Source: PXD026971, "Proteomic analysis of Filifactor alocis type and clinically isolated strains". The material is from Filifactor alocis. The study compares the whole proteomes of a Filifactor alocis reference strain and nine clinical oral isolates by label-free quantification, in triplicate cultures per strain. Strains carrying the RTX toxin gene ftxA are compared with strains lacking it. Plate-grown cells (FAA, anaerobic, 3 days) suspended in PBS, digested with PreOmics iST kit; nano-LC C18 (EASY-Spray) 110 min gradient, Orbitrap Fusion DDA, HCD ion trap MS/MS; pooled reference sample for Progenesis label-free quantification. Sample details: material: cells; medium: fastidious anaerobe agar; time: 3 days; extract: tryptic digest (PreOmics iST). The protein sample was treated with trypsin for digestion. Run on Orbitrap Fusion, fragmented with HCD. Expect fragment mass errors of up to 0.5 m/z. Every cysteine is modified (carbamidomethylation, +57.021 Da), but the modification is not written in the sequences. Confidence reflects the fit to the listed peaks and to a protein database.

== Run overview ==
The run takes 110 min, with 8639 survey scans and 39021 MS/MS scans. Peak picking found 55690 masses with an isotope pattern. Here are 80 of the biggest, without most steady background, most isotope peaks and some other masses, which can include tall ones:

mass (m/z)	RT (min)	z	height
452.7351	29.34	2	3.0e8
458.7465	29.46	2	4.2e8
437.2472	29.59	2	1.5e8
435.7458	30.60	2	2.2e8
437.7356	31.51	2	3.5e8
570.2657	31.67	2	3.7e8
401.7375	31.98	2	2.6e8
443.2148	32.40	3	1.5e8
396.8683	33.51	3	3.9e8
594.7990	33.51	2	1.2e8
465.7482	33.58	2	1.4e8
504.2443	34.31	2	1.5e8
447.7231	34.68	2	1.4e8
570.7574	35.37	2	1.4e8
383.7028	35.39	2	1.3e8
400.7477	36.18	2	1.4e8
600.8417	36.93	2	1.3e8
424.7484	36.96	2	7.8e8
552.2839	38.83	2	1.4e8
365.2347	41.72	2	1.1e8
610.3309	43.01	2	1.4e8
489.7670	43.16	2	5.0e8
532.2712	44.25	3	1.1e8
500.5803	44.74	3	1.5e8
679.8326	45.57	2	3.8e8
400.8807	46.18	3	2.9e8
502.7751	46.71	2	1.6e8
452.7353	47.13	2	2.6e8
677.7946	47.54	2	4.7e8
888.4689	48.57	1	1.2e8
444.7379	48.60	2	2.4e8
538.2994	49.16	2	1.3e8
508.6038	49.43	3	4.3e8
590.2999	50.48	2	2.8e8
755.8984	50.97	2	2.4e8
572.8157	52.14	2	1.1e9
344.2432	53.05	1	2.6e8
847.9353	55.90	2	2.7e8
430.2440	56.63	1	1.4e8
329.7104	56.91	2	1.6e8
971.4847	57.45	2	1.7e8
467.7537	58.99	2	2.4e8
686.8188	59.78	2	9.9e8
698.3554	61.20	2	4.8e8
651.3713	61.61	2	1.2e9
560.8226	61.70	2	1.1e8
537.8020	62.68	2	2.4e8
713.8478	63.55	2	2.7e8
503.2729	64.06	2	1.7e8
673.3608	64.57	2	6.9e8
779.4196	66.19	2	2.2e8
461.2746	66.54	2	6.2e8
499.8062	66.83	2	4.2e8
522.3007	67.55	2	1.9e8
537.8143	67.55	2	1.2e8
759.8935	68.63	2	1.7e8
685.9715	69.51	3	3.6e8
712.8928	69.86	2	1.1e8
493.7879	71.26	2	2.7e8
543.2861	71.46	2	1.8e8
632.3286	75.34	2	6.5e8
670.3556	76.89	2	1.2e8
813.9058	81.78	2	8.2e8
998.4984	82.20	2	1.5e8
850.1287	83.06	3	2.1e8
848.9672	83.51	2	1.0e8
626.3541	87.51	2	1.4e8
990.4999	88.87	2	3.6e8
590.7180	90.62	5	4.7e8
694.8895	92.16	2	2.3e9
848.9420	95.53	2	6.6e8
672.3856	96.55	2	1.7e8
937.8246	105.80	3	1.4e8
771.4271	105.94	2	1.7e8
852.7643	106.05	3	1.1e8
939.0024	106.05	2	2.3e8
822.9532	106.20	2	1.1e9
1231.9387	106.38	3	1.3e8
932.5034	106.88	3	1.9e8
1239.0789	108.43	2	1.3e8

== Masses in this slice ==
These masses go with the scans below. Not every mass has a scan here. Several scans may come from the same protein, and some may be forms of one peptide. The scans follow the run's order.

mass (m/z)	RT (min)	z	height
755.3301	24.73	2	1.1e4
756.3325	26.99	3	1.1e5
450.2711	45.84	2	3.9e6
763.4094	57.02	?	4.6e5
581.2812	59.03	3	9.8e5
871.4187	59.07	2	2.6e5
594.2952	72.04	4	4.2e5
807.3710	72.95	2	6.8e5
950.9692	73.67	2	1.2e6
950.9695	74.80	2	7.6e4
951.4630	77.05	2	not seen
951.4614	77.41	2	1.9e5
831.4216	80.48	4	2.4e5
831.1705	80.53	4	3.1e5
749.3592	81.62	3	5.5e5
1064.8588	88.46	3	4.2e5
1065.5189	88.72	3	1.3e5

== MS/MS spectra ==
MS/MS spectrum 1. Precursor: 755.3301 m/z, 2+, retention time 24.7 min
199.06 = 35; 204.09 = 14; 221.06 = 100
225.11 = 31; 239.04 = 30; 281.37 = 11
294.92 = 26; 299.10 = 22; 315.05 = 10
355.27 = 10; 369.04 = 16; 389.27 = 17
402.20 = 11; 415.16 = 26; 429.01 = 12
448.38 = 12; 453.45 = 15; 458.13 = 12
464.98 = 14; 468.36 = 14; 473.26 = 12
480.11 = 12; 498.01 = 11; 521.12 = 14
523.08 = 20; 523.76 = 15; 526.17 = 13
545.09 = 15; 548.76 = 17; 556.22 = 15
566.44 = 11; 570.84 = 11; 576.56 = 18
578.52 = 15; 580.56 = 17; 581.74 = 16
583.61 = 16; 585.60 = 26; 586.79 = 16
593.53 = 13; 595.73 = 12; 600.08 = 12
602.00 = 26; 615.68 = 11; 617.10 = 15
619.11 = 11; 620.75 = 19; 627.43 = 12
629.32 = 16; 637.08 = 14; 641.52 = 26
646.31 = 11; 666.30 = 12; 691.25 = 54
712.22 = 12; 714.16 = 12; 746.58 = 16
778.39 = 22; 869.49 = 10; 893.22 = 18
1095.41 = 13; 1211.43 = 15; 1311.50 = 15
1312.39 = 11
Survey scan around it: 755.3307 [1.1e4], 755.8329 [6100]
Top candidate: PTTDTTDSGSVEDGK (99%)
Source protein: Uncharacterized protein (HMPREF0389_01339, D6GTA1)
Marked peaks: [(691.25, "y7"), (199.06, "b2"), (415.16, "b4"), (778.39, "y8"), (893.22, "y9"), (746.58, "p-H2O^2"), (1311.50, "y13"), (204.09, "y2"), (1095.41, "y11"), (714.16, "b7-H2O"), (1312.39, "y13 iso1")]

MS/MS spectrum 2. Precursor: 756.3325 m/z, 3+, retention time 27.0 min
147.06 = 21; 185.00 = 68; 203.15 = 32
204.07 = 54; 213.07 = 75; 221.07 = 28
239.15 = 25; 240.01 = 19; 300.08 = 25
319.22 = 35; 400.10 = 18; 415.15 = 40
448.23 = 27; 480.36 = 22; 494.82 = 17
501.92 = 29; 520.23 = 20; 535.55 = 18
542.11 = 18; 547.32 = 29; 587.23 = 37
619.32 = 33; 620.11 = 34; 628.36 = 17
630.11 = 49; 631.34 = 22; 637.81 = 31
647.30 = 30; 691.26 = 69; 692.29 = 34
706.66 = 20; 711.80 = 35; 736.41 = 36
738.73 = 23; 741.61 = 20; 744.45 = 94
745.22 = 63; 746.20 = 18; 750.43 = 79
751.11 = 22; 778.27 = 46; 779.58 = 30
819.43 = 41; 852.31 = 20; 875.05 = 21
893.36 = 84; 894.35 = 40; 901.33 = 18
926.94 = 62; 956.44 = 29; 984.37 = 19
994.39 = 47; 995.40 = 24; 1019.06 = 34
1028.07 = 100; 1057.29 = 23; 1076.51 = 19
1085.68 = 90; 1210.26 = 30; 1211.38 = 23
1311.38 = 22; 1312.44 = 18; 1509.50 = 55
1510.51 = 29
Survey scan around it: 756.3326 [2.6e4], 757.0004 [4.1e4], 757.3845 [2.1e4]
Compared with scan 1, this peptide measures about 757.33 Da heavier. Shared peaks include that scan's y2, y7, y8, y9 and y13. Moved by the same mass: scan 1's b2 to 956.44 (b9 here).
Top candidate: PDSDSQKPTTDTTDSGSVEDGK (99%)
Source protein: Uncharacterized protein (HMPREF0389_01339, D6GTA1)
Marked peaks: [(1028.07, "y20^2"), (1085.68, "y21^2"), (893.36, "y9"), (750.43, "p-H2O^3"), (213.07, "b2"), (691.26, "y7"), (185.00, "a2"), (926.94, "y18^2"), (1509.50, "y15"), (204.07, "y2"), (630.11, "b6"), (994.39, "y10"), (778.27, "y8"), (819.43, "y16^2"), (415.15, "b4"), (894.35, "y9 iso1"), (587.23, "b11^2"), (736.41, "b14-H2O^2"), (319.22, "y3"), (692.29, "y7 iso1"), (547.32, "y5"), (956.44, "b9"), (1510.51, "y15 iso1"), (448.23, "y4"), (300.08, "b3"), (995.40, "y10 iso1"), (1057.29, "b10"), (1311.38, "y13"), (147.06, "y1"), (852.31, "b17-NH3^2 or b17-H2O^2"), (706.66, "y14^2"), (984.37, "y19^2"), (1076.51, "y21-H2O^2"), (1312.44, "y13 iso1"), (901.33, "b18-H2O^2"), (628.36, "b12-H2O^2")]

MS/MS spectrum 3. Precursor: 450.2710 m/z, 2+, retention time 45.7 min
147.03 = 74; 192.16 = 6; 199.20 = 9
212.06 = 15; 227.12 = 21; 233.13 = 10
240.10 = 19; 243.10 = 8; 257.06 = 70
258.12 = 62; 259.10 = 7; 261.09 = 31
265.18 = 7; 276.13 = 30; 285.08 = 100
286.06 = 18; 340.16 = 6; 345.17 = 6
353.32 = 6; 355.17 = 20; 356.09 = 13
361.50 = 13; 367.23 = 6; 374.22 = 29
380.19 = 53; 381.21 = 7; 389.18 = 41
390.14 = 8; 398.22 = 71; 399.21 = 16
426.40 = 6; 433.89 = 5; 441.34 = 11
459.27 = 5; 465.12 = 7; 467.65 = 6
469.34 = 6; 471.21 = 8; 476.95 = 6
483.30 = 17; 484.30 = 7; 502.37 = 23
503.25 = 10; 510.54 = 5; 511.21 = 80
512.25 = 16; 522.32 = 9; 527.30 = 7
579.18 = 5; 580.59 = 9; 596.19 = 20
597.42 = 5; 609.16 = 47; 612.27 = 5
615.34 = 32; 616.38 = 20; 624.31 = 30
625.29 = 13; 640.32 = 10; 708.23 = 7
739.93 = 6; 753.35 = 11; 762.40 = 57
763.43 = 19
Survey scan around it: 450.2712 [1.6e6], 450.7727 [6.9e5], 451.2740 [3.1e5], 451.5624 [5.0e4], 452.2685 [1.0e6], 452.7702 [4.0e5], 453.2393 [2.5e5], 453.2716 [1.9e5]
Top candidate: HFIILEK (99%)
Source protein: Uncharacterized protein (HMPREF0389_01339, D6GTA1)
Marked peaks: [(285.08, "b2"), (511.21, "b4"), (147.03, "y1"), (398.22, "b3"), (257.06, "a2"), (762.40, "y6"), (380.19, "b3-H2O"), (389.18, "y3"), (615.34, "y5"), (276.13, "y2"), (624.31, "b5"), (502.37, "y4"), (763.43, "y6 iso1"), (483.30, "a4"), (399.21, "b3 iso1"), (512.25, "b4 iso1"), (625.29, "b5 iso1"), (753.35, "b6"), (441.34, "p-H2O^2"), (503.25, "y4 iso1"), (390.14, "y3 iso1"), (381.21, "b3-H2O iso1")]

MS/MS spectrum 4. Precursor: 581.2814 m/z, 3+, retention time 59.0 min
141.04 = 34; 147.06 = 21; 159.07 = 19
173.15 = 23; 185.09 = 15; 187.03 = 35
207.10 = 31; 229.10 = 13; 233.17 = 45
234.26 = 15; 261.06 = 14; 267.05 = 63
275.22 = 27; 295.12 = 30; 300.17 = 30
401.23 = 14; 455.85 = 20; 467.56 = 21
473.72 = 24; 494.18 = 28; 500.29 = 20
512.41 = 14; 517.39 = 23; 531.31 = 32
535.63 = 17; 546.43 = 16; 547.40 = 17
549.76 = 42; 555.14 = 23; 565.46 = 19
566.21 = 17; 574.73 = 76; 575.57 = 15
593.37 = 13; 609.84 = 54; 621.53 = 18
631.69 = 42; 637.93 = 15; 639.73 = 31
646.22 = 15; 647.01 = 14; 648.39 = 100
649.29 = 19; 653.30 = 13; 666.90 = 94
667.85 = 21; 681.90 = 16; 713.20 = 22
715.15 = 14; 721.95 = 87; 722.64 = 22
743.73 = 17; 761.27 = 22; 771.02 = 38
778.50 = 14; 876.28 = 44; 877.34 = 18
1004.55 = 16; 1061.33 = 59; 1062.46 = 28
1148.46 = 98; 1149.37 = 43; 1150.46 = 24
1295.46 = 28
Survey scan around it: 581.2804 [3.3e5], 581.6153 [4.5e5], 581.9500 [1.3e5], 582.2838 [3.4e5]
Top candidate: ADIFFSGQDDEEIKK (99%)
Source protein: Uncharacterized protein (HMPREF0389_01339, D6GTA1)
Marked peaks: [(648.39, "y11^2"), (1148.46, "y10"), (721.95, "y12^2"), (574.73, "y10^2"), (1061.33, "y9"), (876.28, "y7"), (1149.37, "y10 iso1"), (187.03, "b2"), (531.31, "y9^2"), (300.17, "b3"), (1062.46, "y9 iso1"), (1295.46, "y11"), (275.22, "y2"), (517.39, "y4"), (761.27, "y6"), (147.06, "y1"), (500.29, "y4-NH3"), (159.07, "a2"), (877.34, "y7 iso1"), (1004.55, "y8"), (646.22, "y5"), (778.50, "y13^2"), (653.30, "a6")]

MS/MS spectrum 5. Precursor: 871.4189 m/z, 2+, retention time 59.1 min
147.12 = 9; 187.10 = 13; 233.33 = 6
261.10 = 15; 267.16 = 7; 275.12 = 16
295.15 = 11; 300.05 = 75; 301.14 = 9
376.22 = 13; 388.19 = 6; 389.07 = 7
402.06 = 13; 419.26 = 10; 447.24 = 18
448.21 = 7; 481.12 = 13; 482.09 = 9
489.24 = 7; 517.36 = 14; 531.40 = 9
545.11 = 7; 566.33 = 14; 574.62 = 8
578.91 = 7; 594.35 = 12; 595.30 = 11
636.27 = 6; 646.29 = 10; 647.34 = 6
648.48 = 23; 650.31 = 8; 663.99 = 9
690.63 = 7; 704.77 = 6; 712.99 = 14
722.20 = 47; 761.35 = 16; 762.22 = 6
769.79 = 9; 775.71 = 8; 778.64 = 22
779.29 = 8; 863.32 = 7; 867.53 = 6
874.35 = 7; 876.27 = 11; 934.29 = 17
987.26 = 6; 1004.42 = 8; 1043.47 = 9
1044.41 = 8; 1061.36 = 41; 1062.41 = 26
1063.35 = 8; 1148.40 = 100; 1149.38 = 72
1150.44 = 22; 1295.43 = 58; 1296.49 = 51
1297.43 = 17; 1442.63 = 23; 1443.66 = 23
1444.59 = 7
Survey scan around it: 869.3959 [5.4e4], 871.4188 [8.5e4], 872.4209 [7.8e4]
The same neutral mass as scan 4, at another charge and at about the same time. The peaks in common include scan 4's y9, y9^2, y10, y10^2, y11, y11^2, y12^2 and y13^2.
Top candidate: ADIFFSGQDDEEIKK (99%)
Source protein: Uncharacterized protein (HMPREF0389_01339, D6GTA1)
Marked peaks: [(1148.40, "y10"), (300.05, "b3"), (1149.38, "y10 iso1"), (1295.43, "y11"), (1296.49, "y11 iso1"), (722.20, "y12^2"), (1061.36, "y9"), (1062.41, "y9 iso1"), (1443.66, "y12 iso1"), (1442.63, "y12"), (648.48, "y11^2"), (778.64, "y13^2"), (447.24, "b4"), (275.12, "y2"), (761.35, "y6"), (517.36, "y4"), (566.33, "a5"), (712.99, "y12-H2O^2"), (187.10, "b2"), (594.35, "b5"), (876.27, "y7"), (419.26, "a4"), (646.29, "y5"), (1043.47, "y9-H2O"), (147.12, "y1"), (531.40, "y9^2"), (574.62, "y10^2"), (1004.42, "y8"), (448.21, "b4 iso1"), (388.19, "y3"), (987.26, "y8-NH3"), (762.22, "y6 iso1")]

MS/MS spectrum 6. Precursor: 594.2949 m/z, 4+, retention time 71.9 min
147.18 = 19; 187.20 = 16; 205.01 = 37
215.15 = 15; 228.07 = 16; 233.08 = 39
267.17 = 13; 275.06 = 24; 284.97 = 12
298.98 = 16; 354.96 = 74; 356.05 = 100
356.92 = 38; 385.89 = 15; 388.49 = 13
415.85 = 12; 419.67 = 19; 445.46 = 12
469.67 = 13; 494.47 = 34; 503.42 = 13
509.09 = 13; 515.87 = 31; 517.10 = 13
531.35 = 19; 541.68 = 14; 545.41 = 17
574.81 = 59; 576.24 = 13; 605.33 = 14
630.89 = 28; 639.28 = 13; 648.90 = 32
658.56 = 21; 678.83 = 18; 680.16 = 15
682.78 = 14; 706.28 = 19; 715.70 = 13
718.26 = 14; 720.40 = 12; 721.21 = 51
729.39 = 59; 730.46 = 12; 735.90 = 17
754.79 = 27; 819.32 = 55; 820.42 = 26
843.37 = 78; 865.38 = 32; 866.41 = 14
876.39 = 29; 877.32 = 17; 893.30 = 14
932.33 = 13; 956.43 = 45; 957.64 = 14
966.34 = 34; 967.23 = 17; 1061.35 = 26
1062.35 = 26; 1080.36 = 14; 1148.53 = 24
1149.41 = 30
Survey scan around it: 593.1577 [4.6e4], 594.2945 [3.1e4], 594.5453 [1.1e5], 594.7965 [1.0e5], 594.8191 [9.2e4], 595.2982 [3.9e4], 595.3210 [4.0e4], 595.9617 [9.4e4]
Compared with scan 5, this peptide measures about 632.33 Da heavier. Recurring here: that scan's y1, y2, y7, y9, y10 and y10^2. Shifted by that mass: that scan's b2 to 819.32 (b7 here), b3 to 932.33 (b8 here).
Top candidate: ITFDRADIFFSGQDDEEIKK (99%)
Source protein: Uncharacterized protein (HMPREF0389_01339, D6GTA1)
Marked peaks: [(574.81, "y10^2"), (819.32, "b7"), (865.38, "b15^2"), (876.39, "y7"), (820.42, "b7 iso1"), (1061.35, "y9"), (275.06, "y2"), (1148.53, "y10"), (531.35, "y9^2 or b9-H2O^2"), (147.18, "y1"), (877.32, "y7 iso1"), (187.20, "a2"), (215.15, "b2"), (1080.36, "y18^2"), (932.33, "b8")]

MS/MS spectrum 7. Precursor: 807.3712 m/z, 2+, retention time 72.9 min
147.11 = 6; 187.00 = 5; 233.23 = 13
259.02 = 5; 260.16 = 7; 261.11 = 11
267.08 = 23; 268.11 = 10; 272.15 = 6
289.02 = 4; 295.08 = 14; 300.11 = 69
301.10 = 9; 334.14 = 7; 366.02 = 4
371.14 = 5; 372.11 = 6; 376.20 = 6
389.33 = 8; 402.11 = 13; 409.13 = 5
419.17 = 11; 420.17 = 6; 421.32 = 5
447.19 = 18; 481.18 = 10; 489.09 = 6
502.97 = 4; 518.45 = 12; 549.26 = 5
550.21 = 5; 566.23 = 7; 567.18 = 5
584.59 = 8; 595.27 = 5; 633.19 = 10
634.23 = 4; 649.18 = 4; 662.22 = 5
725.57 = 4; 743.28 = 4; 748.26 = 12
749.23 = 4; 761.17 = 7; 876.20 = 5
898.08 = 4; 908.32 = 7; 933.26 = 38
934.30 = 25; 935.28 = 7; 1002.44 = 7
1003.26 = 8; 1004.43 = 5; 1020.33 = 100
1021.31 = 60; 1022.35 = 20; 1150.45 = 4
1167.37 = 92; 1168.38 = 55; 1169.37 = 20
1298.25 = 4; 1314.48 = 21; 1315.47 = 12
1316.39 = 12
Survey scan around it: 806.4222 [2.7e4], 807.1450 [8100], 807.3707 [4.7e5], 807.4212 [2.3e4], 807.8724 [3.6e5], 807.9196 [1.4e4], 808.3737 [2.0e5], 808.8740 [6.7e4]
Compared with scan 4, this peptide measures about 128.09 Da lighter. The peaks in common include that scan's b2, b3 and y1. Shifted by that mass: scan 4's y6 to 633.19 (y5 here), y7 to 748.26 (y6 here), y8 to 876.20 (y7 here), y9 to 933.26 (y8 here), y10 to 1020.33 (y9 here).
Top candidate: ADIFFSGQDDEEIK (99%)
Source protein: Uncharacterized protein (HMPREF0389_01339, D6GTA1)
Marked peaks: [(1020.33, "y9"), (1167.37, "y10"), (300.11, "b3"), (1021.31, "y9 iso1"), (1168.38, "y10 iso1"), (933.26, "y8"), (934.30, "y8 iso1"), (1314.48, "y11"), (447.19, "b4"), (748.26, "y6"), (1315.47, "y11 iso1"), (419.17, "a4"), (633.19, "y5"), (584.59, "y10^2"), (1003.26, "y9-NH3"), (1002.44, "y9-H2O"), (566.23, "a5"), (260.16, "y2"), (147.11, "y1"), (372.11, "y3-NH3"), (272.15, "a3"), (876.20, "y7"), (1004.43, "y9-NH3 iso1"), (187.00, "b2"), (371.14, "y3-H2O"), (634.23, "y5 iso1"), (1150.45, "y10-NH3"), (749.23, "y6 iso1")]

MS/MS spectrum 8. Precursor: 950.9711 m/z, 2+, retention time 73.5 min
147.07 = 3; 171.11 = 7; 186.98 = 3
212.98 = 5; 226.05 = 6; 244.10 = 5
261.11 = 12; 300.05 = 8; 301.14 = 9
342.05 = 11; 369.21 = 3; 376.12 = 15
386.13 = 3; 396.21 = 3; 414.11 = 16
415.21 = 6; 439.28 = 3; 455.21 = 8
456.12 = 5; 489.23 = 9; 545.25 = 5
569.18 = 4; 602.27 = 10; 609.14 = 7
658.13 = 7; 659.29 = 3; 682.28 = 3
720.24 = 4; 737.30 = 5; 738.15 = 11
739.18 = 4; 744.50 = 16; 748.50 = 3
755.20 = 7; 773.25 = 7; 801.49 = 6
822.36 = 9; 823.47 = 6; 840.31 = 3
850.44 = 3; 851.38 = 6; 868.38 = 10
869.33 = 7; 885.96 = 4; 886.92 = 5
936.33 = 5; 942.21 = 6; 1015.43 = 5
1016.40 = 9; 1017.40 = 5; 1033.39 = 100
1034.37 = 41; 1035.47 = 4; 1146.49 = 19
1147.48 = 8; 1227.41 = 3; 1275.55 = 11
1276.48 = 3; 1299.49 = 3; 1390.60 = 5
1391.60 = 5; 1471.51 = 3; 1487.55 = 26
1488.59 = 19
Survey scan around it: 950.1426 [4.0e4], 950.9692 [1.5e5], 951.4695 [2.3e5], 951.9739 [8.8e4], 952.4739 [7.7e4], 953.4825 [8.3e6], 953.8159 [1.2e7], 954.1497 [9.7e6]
Top candidate: LGENPDELPNGYLIDNK (99%)
Source protein: Uncharacterized protein (HMPREF0389_01339, D6GTA1)
Marked peaks: [(1033.39, "y9"), (1034.37, "y9 iso1"), (1487.55, "y13"), (1146.49, "y10"), (1488.59, "y13 iso1"), (744.50, "y13^2"), (414.11, "b4"), (376.12, "y3"), (261.11, "y2"), (1275.55, "y11"), (738.15, "b7-NH3"), (868.38, "b8"), (602.27, "y5"), (489.23, "y4"), (1016.40, "y9-NH3"), (822.36, "y7"), (1147.48, "y10 iso1"), (300.05, "b3"), (609.14, "b6-NH3"), (171.11, "b2"), (755.20, "b7"), (869.33, "b8 iso1"), (851.38, "b8-NH3"), (415.21, "b4 iso1"), (801.49, "y14^2"), (823.47, "y7 iso1"), (244.10, "y2-NH3"), (737.30, "b7-H2O"), (1390.60, "y12"), (936.33, "y8"), (1391.60, "y12 iso1"), (1015.43, "y9-H2O"), (1017.40, "y9-NH3 iso1"), (739.18, "b7-NH3 iso1"), (840.31, "a8"), (386.13, "a4"), (850.44, "b8-H2O"), (1276.48, "y11 iso1"), (147.07, "y1"), (396.21, "b4-H2O"), (1299.49, "b12")]

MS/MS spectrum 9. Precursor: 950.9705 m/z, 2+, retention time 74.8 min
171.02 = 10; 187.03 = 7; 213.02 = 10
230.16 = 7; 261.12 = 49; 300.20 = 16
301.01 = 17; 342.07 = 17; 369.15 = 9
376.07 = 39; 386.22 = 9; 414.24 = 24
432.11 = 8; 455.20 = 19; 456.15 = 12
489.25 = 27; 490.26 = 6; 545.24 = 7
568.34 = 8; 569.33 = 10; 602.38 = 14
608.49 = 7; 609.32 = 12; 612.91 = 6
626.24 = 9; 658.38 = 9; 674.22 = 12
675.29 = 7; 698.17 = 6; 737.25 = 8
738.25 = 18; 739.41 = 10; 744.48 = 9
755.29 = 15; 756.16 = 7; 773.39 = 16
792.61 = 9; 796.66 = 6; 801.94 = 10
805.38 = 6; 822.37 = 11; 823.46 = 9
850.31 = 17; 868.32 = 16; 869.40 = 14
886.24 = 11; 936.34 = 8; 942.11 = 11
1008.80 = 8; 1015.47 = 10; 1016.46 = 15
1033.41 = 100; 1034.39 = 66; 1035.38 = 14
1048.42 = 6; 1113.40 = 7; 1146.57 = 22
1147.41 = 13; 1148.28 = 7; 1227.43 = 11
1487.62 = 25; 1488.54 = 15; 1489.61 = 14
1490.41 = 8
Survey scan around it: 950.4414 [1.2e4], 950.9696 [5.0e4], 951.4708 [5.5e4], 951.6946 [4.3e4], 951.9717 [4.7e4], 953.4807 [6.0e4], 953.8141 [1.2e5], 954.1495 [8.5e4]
Same precursor as scan 8. Shared peaks include that scan's y4, y5, y7, y8, y9, y10, y13 and y13^2.
Top candidate: LGENPDELPNGYLIDNK (99%)
Source protein: Uncharacterized protein (HMPREF0389_01339, D6GTA1)
Marked peaks: [(1033.41, "y9"), (1034.39, "y9 iso1"), (261.12, "y2"), (376.07, "y3"), (489.25, "y4"), (1487.62, "y13"), (414.24, "b4"), (1146.57, "y10"), (738.25, "b7-NH3"), (850.31, "b8-H2O"), (868.32, "b8"), (300.20, "b3"), (755.29, "b7"), (1488.54, "y13 iso1"), (1016.46, "y9-NH3"), (602.38, "y5"), (1147.41, "y10 iso1"), (609.32, "b6-NH3"), (822.37, "y7"), (942.11, "p-H2O^2"), (1015.47, "y9-H2O"), (739.41, "b7-NH3 iso1"), (171.02, "b2"), (626.24, "b6"), (744.48, "y13^2"), (386.22, "a4"), (737.25, "b7-H2O"), (936.34, "y8"), (608.49, "b6-H2O"), (756.16, "b7 iso1"), (490.26, "y4 iso1"), (805.38, "y7-NH3")]

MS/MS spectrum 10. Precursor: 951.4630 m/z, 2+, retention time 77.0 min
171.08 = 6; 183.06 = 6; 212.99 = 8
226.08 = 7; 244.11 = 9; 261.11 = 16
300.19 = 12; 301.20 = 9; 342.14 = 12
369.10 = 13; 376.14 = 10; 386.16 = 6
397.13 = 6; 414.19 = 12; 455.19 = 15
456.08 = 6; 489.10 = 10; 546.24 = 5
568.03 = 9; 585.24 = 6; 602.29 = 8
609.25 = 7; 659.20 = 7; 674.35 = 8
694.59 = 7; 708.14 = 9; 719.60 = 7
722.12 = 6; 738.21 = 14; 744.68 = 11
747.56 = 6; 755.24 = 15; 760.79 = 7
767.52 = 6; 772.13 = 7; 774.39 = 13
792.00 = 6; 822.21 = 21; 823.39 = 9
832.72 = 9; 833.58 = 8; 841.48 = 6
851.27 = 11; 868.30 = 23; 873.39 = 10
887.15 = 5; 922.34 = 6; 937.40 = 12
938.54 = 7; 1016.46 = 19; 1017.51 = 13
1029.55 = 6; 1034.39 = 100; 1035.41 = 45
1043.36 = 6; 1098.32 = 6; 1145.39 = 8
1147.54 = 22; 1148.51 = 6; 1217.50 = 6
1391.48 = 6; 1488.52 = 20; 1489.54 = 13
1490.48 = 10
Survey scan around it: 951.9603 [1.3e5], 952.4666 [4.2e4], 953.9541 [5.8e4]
Compared with scan 8, the neutral mass is about 0.98 Da heavier. Recurring here: scan 8's b4, b7, b8, y2, y3, y4, y5 and y13^2.
Top candidate: LGENPDELPN(deam)GYLIDNK (90%)
Source protein: Uncharacterized protein (HMPREF0389_01339, D6GTA1)
Marked peaks: [(1034.39, "y9"), (1035.41, "y9 iso1"), (868.30, "b8"), (1147.54, "y10"), (1488.52, "y13"), (1016.46, "y9-H2O"), (261.11, "y2"), (755.24, "b7"), (738.21, "b7-NH3"), (1017.51, "y9-H2O iso1"), (1489.54, "y13 iso1"), (414.19, "b4"), (300.19, "b3"), (937.40, "y8"), (744.68, "y13^2"), (851.27, "b8-NH3"), (376.14, "y3"), (489.10, "y4"), (244.11, "y2-NH3"), (602.29, "y5"), (938.54, "y8 iso1"), (609.25, "b6-NH3"), (397.13, "b4-NH3"), (585.24, "y5-NH3"), (1148.51, "y10 iso1"), (171.08, "b2"), (386.16, "a4"), (1391.48, "y12")]

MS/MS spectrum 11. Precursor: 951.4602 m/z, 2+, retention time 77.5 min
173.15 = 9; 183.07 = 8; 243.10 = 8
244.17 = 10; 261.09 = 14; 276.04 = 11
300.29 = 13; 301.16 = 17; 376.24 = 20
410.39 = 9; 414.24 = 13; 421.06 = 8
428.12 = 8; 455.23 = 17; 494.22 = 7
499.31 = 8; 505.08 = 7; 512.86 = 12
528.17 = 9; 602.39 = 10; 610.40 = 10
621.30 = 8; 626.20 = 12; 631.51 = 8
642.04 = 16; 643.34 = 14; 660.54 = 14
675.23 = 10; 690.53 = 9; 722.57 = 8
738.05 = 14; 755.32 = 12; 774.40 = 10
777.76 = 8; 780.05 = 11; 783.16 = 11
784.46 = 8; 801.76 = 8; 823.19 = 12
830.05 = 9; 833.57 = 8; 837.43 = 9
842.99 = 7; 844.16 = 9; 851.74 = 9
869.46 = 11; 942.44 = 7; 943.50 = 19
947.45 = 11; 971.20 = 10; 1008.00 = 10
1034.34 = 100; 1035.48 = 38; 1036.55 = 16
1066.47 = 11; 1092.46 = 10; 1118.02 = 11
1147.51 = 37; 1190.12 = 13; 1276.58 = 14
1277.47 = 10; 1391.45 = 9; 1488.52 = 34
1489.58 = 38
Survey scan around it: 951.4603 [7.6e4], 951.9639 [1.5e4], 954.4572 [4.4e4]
The same precursor as scan 10 and at about the same time. Shared peaks include that scan's b7, y2, y3, y5, y9, y10, y12 and y13.
Top candidate: LGENPDELPN(deam)GYLIDNK (75%)
Source protein: Uncharacterized protein (HMPREF0389_01339, D6GTA1), if the peptide is right
Marked peaks: [(1034.34, "y9"), (1489.58, "y13 iso1"), (1035.48, "y9 iso1"), (1147.51, "y10"), (1488.52, "y13"), (376.24, "y3"), (261.09, "y2"), (1276.58, "y11"), (738.05, "b7-NH3"), (414.24, "b4"), (300.29, "b3"), (755.32, "b7"), (626.20, "b6"), (947.45, "b9-H2O"), (602.39, "y5"), (1277.47, "y11 iso1"), (1391.45, "y12"), (243.10, "y2-H2O"), (801.76, "y14^2"), (494.22, "b5-NH3"), (942.44, "p-H2O^2")]

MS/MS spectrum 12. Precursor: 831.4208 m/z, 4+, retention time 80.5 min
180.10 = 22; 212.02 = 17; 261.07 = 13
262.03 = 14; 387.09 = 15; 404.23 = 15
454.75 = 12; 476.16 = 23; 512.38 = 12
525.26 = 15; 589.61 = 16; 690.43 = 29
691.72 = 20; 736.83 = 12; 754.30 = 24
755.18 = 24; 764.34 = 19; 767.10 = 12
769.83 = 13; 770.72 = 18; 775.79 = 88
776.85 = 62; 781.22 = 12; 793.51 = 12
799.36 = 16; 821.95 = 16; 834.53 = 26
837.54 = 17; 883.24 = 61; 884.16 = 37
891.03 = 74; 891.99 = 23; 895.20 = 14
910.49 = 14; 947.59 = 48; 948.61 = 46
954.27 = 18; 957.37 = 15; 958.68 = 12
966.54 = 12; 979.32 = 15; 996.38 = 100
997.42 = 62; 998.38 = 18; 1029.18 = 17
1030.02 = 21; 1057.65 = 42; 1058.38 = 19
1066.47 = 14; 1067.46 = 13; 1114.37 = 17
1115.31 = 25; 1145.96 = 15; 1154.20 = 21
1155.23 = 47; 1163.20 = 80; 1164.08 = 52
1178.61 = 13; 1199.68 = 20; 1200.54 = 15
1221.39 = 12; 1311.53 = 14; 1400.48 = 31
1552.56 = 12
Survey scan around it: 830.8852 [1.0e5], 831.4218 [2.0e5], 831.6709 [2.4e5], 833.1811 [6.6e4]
Top candidate: KLGENPDELPNGYLIDNKDETQFTLTLDK with an M+2 precursor (98%)
Source protein: Uncharacterized protein (HMPREF0389_01339, D6GTA1)
Marked peaks: [(996.38, "b9"), (775.79, "y20^3"), (1163.20, "y20^2"), (891.03, "y15^2"), (997.42, "b9 iso1"), (883.24, "b8"), (947.59, "y16^2"), (1057.65, "y18^2"), (884.16, "b8 iso1"), (690.43, "y6"), (834.53, "y14^2"), (754.30, "b7"), (476.16, "y4"), (1154.20, "y20-H2O^2"), (770.72, "b14^2"), (1114.37, "y19^2"), (1029.18, "y17^2"), (979.32, "b9-NH3"), (1066.47, "y9"), (262.03, "y2"), (1178.61, "b21^2"), (1552.56, "y13")]

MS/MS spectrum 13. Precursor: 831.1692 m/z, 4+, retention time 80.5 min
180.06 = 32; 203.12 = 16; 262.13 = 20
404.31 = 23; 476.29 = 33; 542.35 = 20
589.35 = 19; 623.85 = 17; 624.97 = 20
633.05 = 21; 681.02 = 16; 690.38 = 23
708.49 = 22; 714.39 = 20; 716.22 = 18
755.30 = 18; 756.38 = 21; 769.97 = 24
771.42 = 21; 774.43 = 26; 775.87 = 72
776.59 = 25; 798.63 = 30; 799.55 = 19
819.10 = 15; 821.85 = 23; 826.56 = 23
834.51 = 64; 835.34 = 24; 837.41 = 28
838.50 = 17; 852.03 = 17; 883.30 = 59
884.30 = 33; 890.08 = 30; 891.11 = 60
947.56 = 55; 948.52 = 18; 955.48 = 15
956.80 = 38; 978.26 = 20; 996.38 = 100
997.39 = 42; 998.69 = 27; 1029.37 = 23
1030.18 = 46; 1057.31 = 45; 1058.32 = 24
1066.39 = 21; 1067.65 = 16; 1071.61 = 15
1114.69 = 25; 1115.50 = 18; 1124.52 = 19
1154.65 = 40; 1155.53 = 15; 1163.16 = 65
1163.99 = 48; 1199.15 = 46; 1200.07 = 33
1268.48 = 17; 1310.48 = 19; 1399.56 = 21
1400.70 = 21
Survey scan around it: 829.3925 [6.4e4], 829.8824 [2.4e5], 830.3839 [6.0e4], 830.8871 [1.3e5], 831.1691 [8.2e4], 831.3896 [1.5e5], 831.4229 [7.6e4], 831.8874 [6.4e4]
Top candidate: KLGENPDELPNGYLIDNKDETQFTLTLDK with an M+1 precursor (95%)
Source protein: Uncharacterized protein (HMPREF0389_01339, D6GTA1)
Marked peaks: [(996.38, "b9"), (775.87, "y20^3"), (1163.16, "y20^2"), (834.51, "y14^2"), (891.11, "y15^2"), (883.30, "b8"), (947.56, "y16^2"), (1057.31, "y18^2"), (997.39, "b9 iso1"), (884.30, "b8 iso1"), (476.29, "y4"), (837.41, "y7"), (1114.69, "y19^2"), (1029.37, "y17^2"), (690.38, "y6"), (826.56, "p-H2O^4"), (633.05, "b12^2"), (1066.39, "y9"), (714.39, "b13^2"), (262.13, "y2"), (542.35, "b5"), (589.35, "y5"), (1310.48, "y11"), (838.50, "y7 iso1")]

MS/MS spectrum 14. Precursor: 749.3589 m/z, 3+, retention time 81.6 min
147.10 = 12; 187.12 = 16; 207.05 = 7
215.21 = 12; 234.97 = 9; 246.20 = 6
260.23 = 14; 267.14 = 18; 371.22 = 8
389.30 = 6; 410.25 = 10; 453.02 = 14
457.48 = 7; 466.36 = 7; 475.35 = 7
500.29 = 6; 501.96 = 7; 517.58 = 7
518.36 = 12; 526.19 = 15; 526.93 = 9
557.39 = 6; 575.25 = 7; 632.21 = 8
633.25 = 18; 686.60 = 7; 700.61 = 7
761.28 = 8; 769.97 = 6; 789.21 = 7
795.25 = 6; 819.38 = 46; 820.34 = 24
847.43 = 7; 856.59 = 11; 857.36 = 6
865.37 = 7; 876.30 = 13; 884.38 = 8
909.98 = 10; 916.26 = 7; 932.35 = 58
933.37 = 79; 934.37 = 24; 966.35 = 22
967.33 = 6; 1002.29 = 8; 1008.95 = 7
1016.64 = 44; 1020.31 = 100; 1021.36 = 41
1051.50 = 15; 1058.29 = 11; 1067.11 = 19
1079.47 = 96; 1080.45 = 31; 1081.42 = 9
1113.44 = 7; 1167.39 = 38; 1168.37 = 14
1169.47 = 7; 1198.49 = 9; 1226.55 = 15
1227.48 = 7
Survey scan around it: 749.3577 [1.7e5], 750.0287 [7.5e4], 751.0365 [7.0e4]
Compared with scan 6, the neutral mass is about 128.10 Da lighter. Shared peaks include that scan's b2, b7, b8, b15^2 and y1. Shifted by that mass, divided by the ion's charge: that scan's y9 to 933.37 (y8 here), y10 to 1020.31 (y9 here), y18^2 to 1016.64 (y17^2 here).
Top candidate: ITFDRADIFFSGQDDEEIK (99%)
Source protein: Uncharacterized protein (HMPREF0389_01339, D6GTA1)
Marked peaks: [(1020.31, "y9"), (1079.47, "b9"), (933.37, "y8"), (932.35, "b8"), (819.38, "b7"), (1016.64, "y17^2"), (1021.36, "y9 iso1"), (1167.39, "y10"), (1080.45, "b9 iso1"), (934.37, "y8 iso1"), (820.34, "b7 iso1"), (1067.11, "y18^2"), (633.25, "y5 or b5"), (187.12, "a2"), (1226.55, "b10"), (1168.37, "y10 iso1"), (260.23, "y2"), (876.30, "y7"), (215.21, "b2"), (147.10, "y1"), (518.36, "y4"), (410.25, "b7^2"), (371.22, "y3-H2O"), (916.26, "y8-NH3"), (1227.48, "b10 iso1"), (865.37, "b15^2"), (575.25, "y10-H2O^2"), (500.29, "y4-H2O"), (389.30, "y3")]

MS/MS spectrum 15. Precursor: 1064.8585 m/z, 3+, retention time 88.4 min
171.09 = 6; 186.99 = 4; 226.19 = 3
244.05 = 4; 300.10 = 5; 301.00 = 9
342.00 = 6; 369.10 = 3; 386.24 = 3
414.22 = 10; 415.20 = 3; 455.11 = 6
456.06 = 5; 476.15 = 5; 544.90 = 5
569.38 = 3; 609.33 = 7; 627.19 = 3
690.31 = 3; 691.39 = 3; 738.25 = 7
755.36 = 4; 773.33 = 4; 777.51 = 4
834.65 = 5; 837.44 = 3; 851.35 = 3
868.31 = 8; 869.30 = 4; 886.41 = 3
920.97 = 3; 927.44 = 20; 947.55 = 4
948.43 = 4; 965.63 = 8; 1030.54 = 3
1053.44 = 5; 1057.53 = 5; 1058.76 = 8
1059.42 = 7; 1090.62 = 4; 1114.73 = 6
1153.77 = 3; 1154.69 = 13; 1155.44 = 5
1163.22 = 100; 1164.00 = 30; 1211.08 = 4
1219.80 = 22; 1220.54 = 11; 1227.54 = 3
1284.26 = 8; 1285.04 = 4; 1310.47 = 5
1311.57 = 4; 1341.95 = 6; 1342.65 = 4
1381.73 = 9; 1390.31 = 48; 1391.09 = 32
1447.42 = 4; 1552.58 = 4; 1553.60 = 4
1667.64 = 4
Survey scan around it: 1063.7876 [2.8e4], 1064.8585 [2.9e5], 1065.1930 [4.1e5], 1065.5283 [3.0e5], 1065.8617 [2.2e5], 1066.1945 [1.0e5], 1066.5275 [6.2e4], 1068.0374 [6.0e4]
Compared with scan 8, this peptide measures about 1291.63 Da heavier. The peaks in common include that scan's b2, b3, b4, b7 and b8. Moved by the same mass, divided by the ion's charge: scan 8's y3 to 1667.64 (y14 here), y13^2 to 1390.31 (y24^2 here), y14^2 to 1447.42 (y25^2 here).
Top candidate: LGENPDELPNGYLIDNKDETQFTLTLDK (99%)
Source protein: Uncharacterized protein (HMPREF0389_01339, D6GTA1)
Marked peaks: [(1163.22, "y20^2"), (1390.31, "y24^2"), (1219.80, "y21^2"), (927.44, "y24^3"), (414.22, "b4"), (1284.26, "y22^2"), (868.31, "b8"), (738.25, "b7-NH3"), (609.33, "b6-NH3"), (171.09, "b2"), (1341.95, "y23^2"), (300.10, "b3"), (834.65, "y14^2"), (476.15, "y4"), (1057.53, "y18^2"), (1310.47, "y11"), (1667.64, "y14"), (244.05, "y2-H2O"), (1447.42, "y25^2"), (1311.57, "y11 iso1"), (869.30, "b8 iso1"), (755.36, "b7"), (690.31, "y6"), (851.35, "b8-NH3"), (415.20, "b4 iso1"), (837.44, "y7"), (386.24, "a4")]

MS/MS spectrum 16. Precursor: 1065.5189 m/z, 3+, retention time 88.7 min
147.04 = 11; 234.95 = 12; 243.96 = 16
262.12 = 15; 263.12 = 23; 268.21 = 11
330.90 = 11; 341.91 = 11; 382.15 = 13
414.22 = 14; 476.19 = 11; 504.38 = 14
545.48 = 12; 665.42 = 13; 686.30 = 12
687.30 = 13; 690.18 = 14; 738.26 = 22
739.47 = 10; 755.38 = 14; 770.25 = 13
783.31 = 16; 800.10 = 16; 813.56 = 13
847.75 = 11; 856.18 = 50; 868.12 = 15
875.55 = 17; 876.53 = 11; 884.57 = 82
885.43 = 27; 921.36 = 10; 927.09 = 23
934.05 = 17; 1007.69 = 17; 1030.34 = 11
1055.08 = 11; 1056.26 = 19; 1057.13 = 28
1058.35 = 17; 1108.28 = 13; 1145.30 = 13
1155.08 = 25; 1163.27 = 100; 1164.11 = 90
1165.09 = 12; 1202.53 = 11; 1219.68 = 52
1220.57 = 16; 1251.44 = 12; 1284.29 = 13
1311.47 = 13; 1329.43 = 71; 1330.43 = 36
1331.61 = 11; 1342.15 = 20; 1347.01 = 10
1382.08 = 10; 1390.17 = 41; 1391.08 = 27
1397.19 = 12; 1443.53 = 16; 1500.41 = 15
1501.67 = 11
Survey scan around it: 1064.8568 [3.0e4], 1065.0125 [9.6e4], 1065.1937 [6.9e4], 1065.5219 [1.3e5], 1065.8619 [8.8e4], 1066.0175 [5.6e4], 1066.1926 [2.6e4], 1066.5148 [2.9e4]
Top candidate: LGENPDELPN(deam)GYLIDNKDETQFTLTLDK with an M+1 precursor (55%); LGENPDELPNGYLIDNKDETQ(deam)FTLTLDK with an M+1 precursor (15%); LGENPDELPNGYLIDN(deam)KDETQFTLTLDK with an M+1 precursor (10%); LGENPDELPNGYLIDNKDETQFTLTLDK with an M+2 precursor (5%)
A deamidated peptide is hard to tell from a heavier isotope of the unmodified one.
Source protein: Uncharacterized protein (HMPREF0389_01339, D6GTA1)
Marked peaks under the best match: [(1163.27, "y20^2"), (1219.68, "y21^2"), (1342.15, "y23^2"), (262.12, "y2"), (755.38, "b7"), (690.18, "y6"), (414.22, "b4"), (476.19, "y4"), (147.04, "y1")]

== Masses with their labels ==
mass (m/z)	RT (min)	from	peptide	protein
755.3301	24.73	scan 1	PTTDTTDSGSVEDGK	Uncharacterized protein (D6GTA1)
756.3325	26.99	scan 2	PDSDSQKPTTDTTDSGSVEDGK	Uncharacterized protein (D6GTA1)
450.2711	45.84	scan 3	HFIILEK	Uncharacterized protein (D6GTA1)
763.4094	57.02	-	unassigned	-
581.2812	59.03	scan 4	ADIFFSGQDDEEIKK	Uncharacterized protein (D6GTA1)
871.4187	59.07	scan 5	ADIFFSGQDDEEIKK	Uncharacterized protein (D6GTA1)
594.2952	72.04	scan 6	ITFDRADIFFSGQDDEEIKK	Uncharacterized protein (D6GTA1)
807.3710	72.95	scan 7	ADIFFSGQDDEEIK	Uncharacterized protein (D6GTA1)
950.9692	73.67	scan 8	LGENPDELPNGYLIDNK	Uncharacterized protein (D6GTA1)
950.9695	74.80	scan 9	LGENPDELPNGYLIDNK	Uncharacterized protein (D6GTA1)
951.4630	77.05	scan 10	LGENPDELPN(deam)GYLIDNK	Uncharacterized protein (D6GTA1)
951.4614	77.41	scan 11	LGENPDELPN(deam)GYLIDNK (uncertain)	Uncharacterized protein (D6GTA1), if the peptide is right
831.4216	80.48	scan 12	KLGENPDELPNGYLIDNKDETQFTLTLDK with an M+2 precursor	Uncharacterized protein (D6GTA1)
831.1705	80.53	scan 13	KLGENPDELPNGYLIDNKDETQFTLTLDK with an M+1 precursor	Uncharacterized protein (D6GTA1)
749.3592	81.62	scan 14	ITFDRADIFFSGQDDEEIK	Uncharacterized protein (D6GTA1)
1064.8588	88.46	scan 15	LGENPDELPNGYLIDNKDETQFTLTLDK	Uncharacterized protein (D6GTA1)
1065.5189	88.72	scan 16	LGENPDELPN(deam)GYLIDNKDETQFTLTLDK with an M+1 precursor (uncertain)	Uncharacterized protein (D6GTA1)

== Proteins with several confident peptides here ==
- Scans 1, 2, 3, 4, 5, 6, 7, 8, 9, 10, 12, 13, 14, 15 and 16: 10 peptides of Uncharacterized protein (HMPREF0389_01339, D6GTA1). These scans cover residues 51-79 and 87-134 of its 191 residues. Scan 11 may belong here too.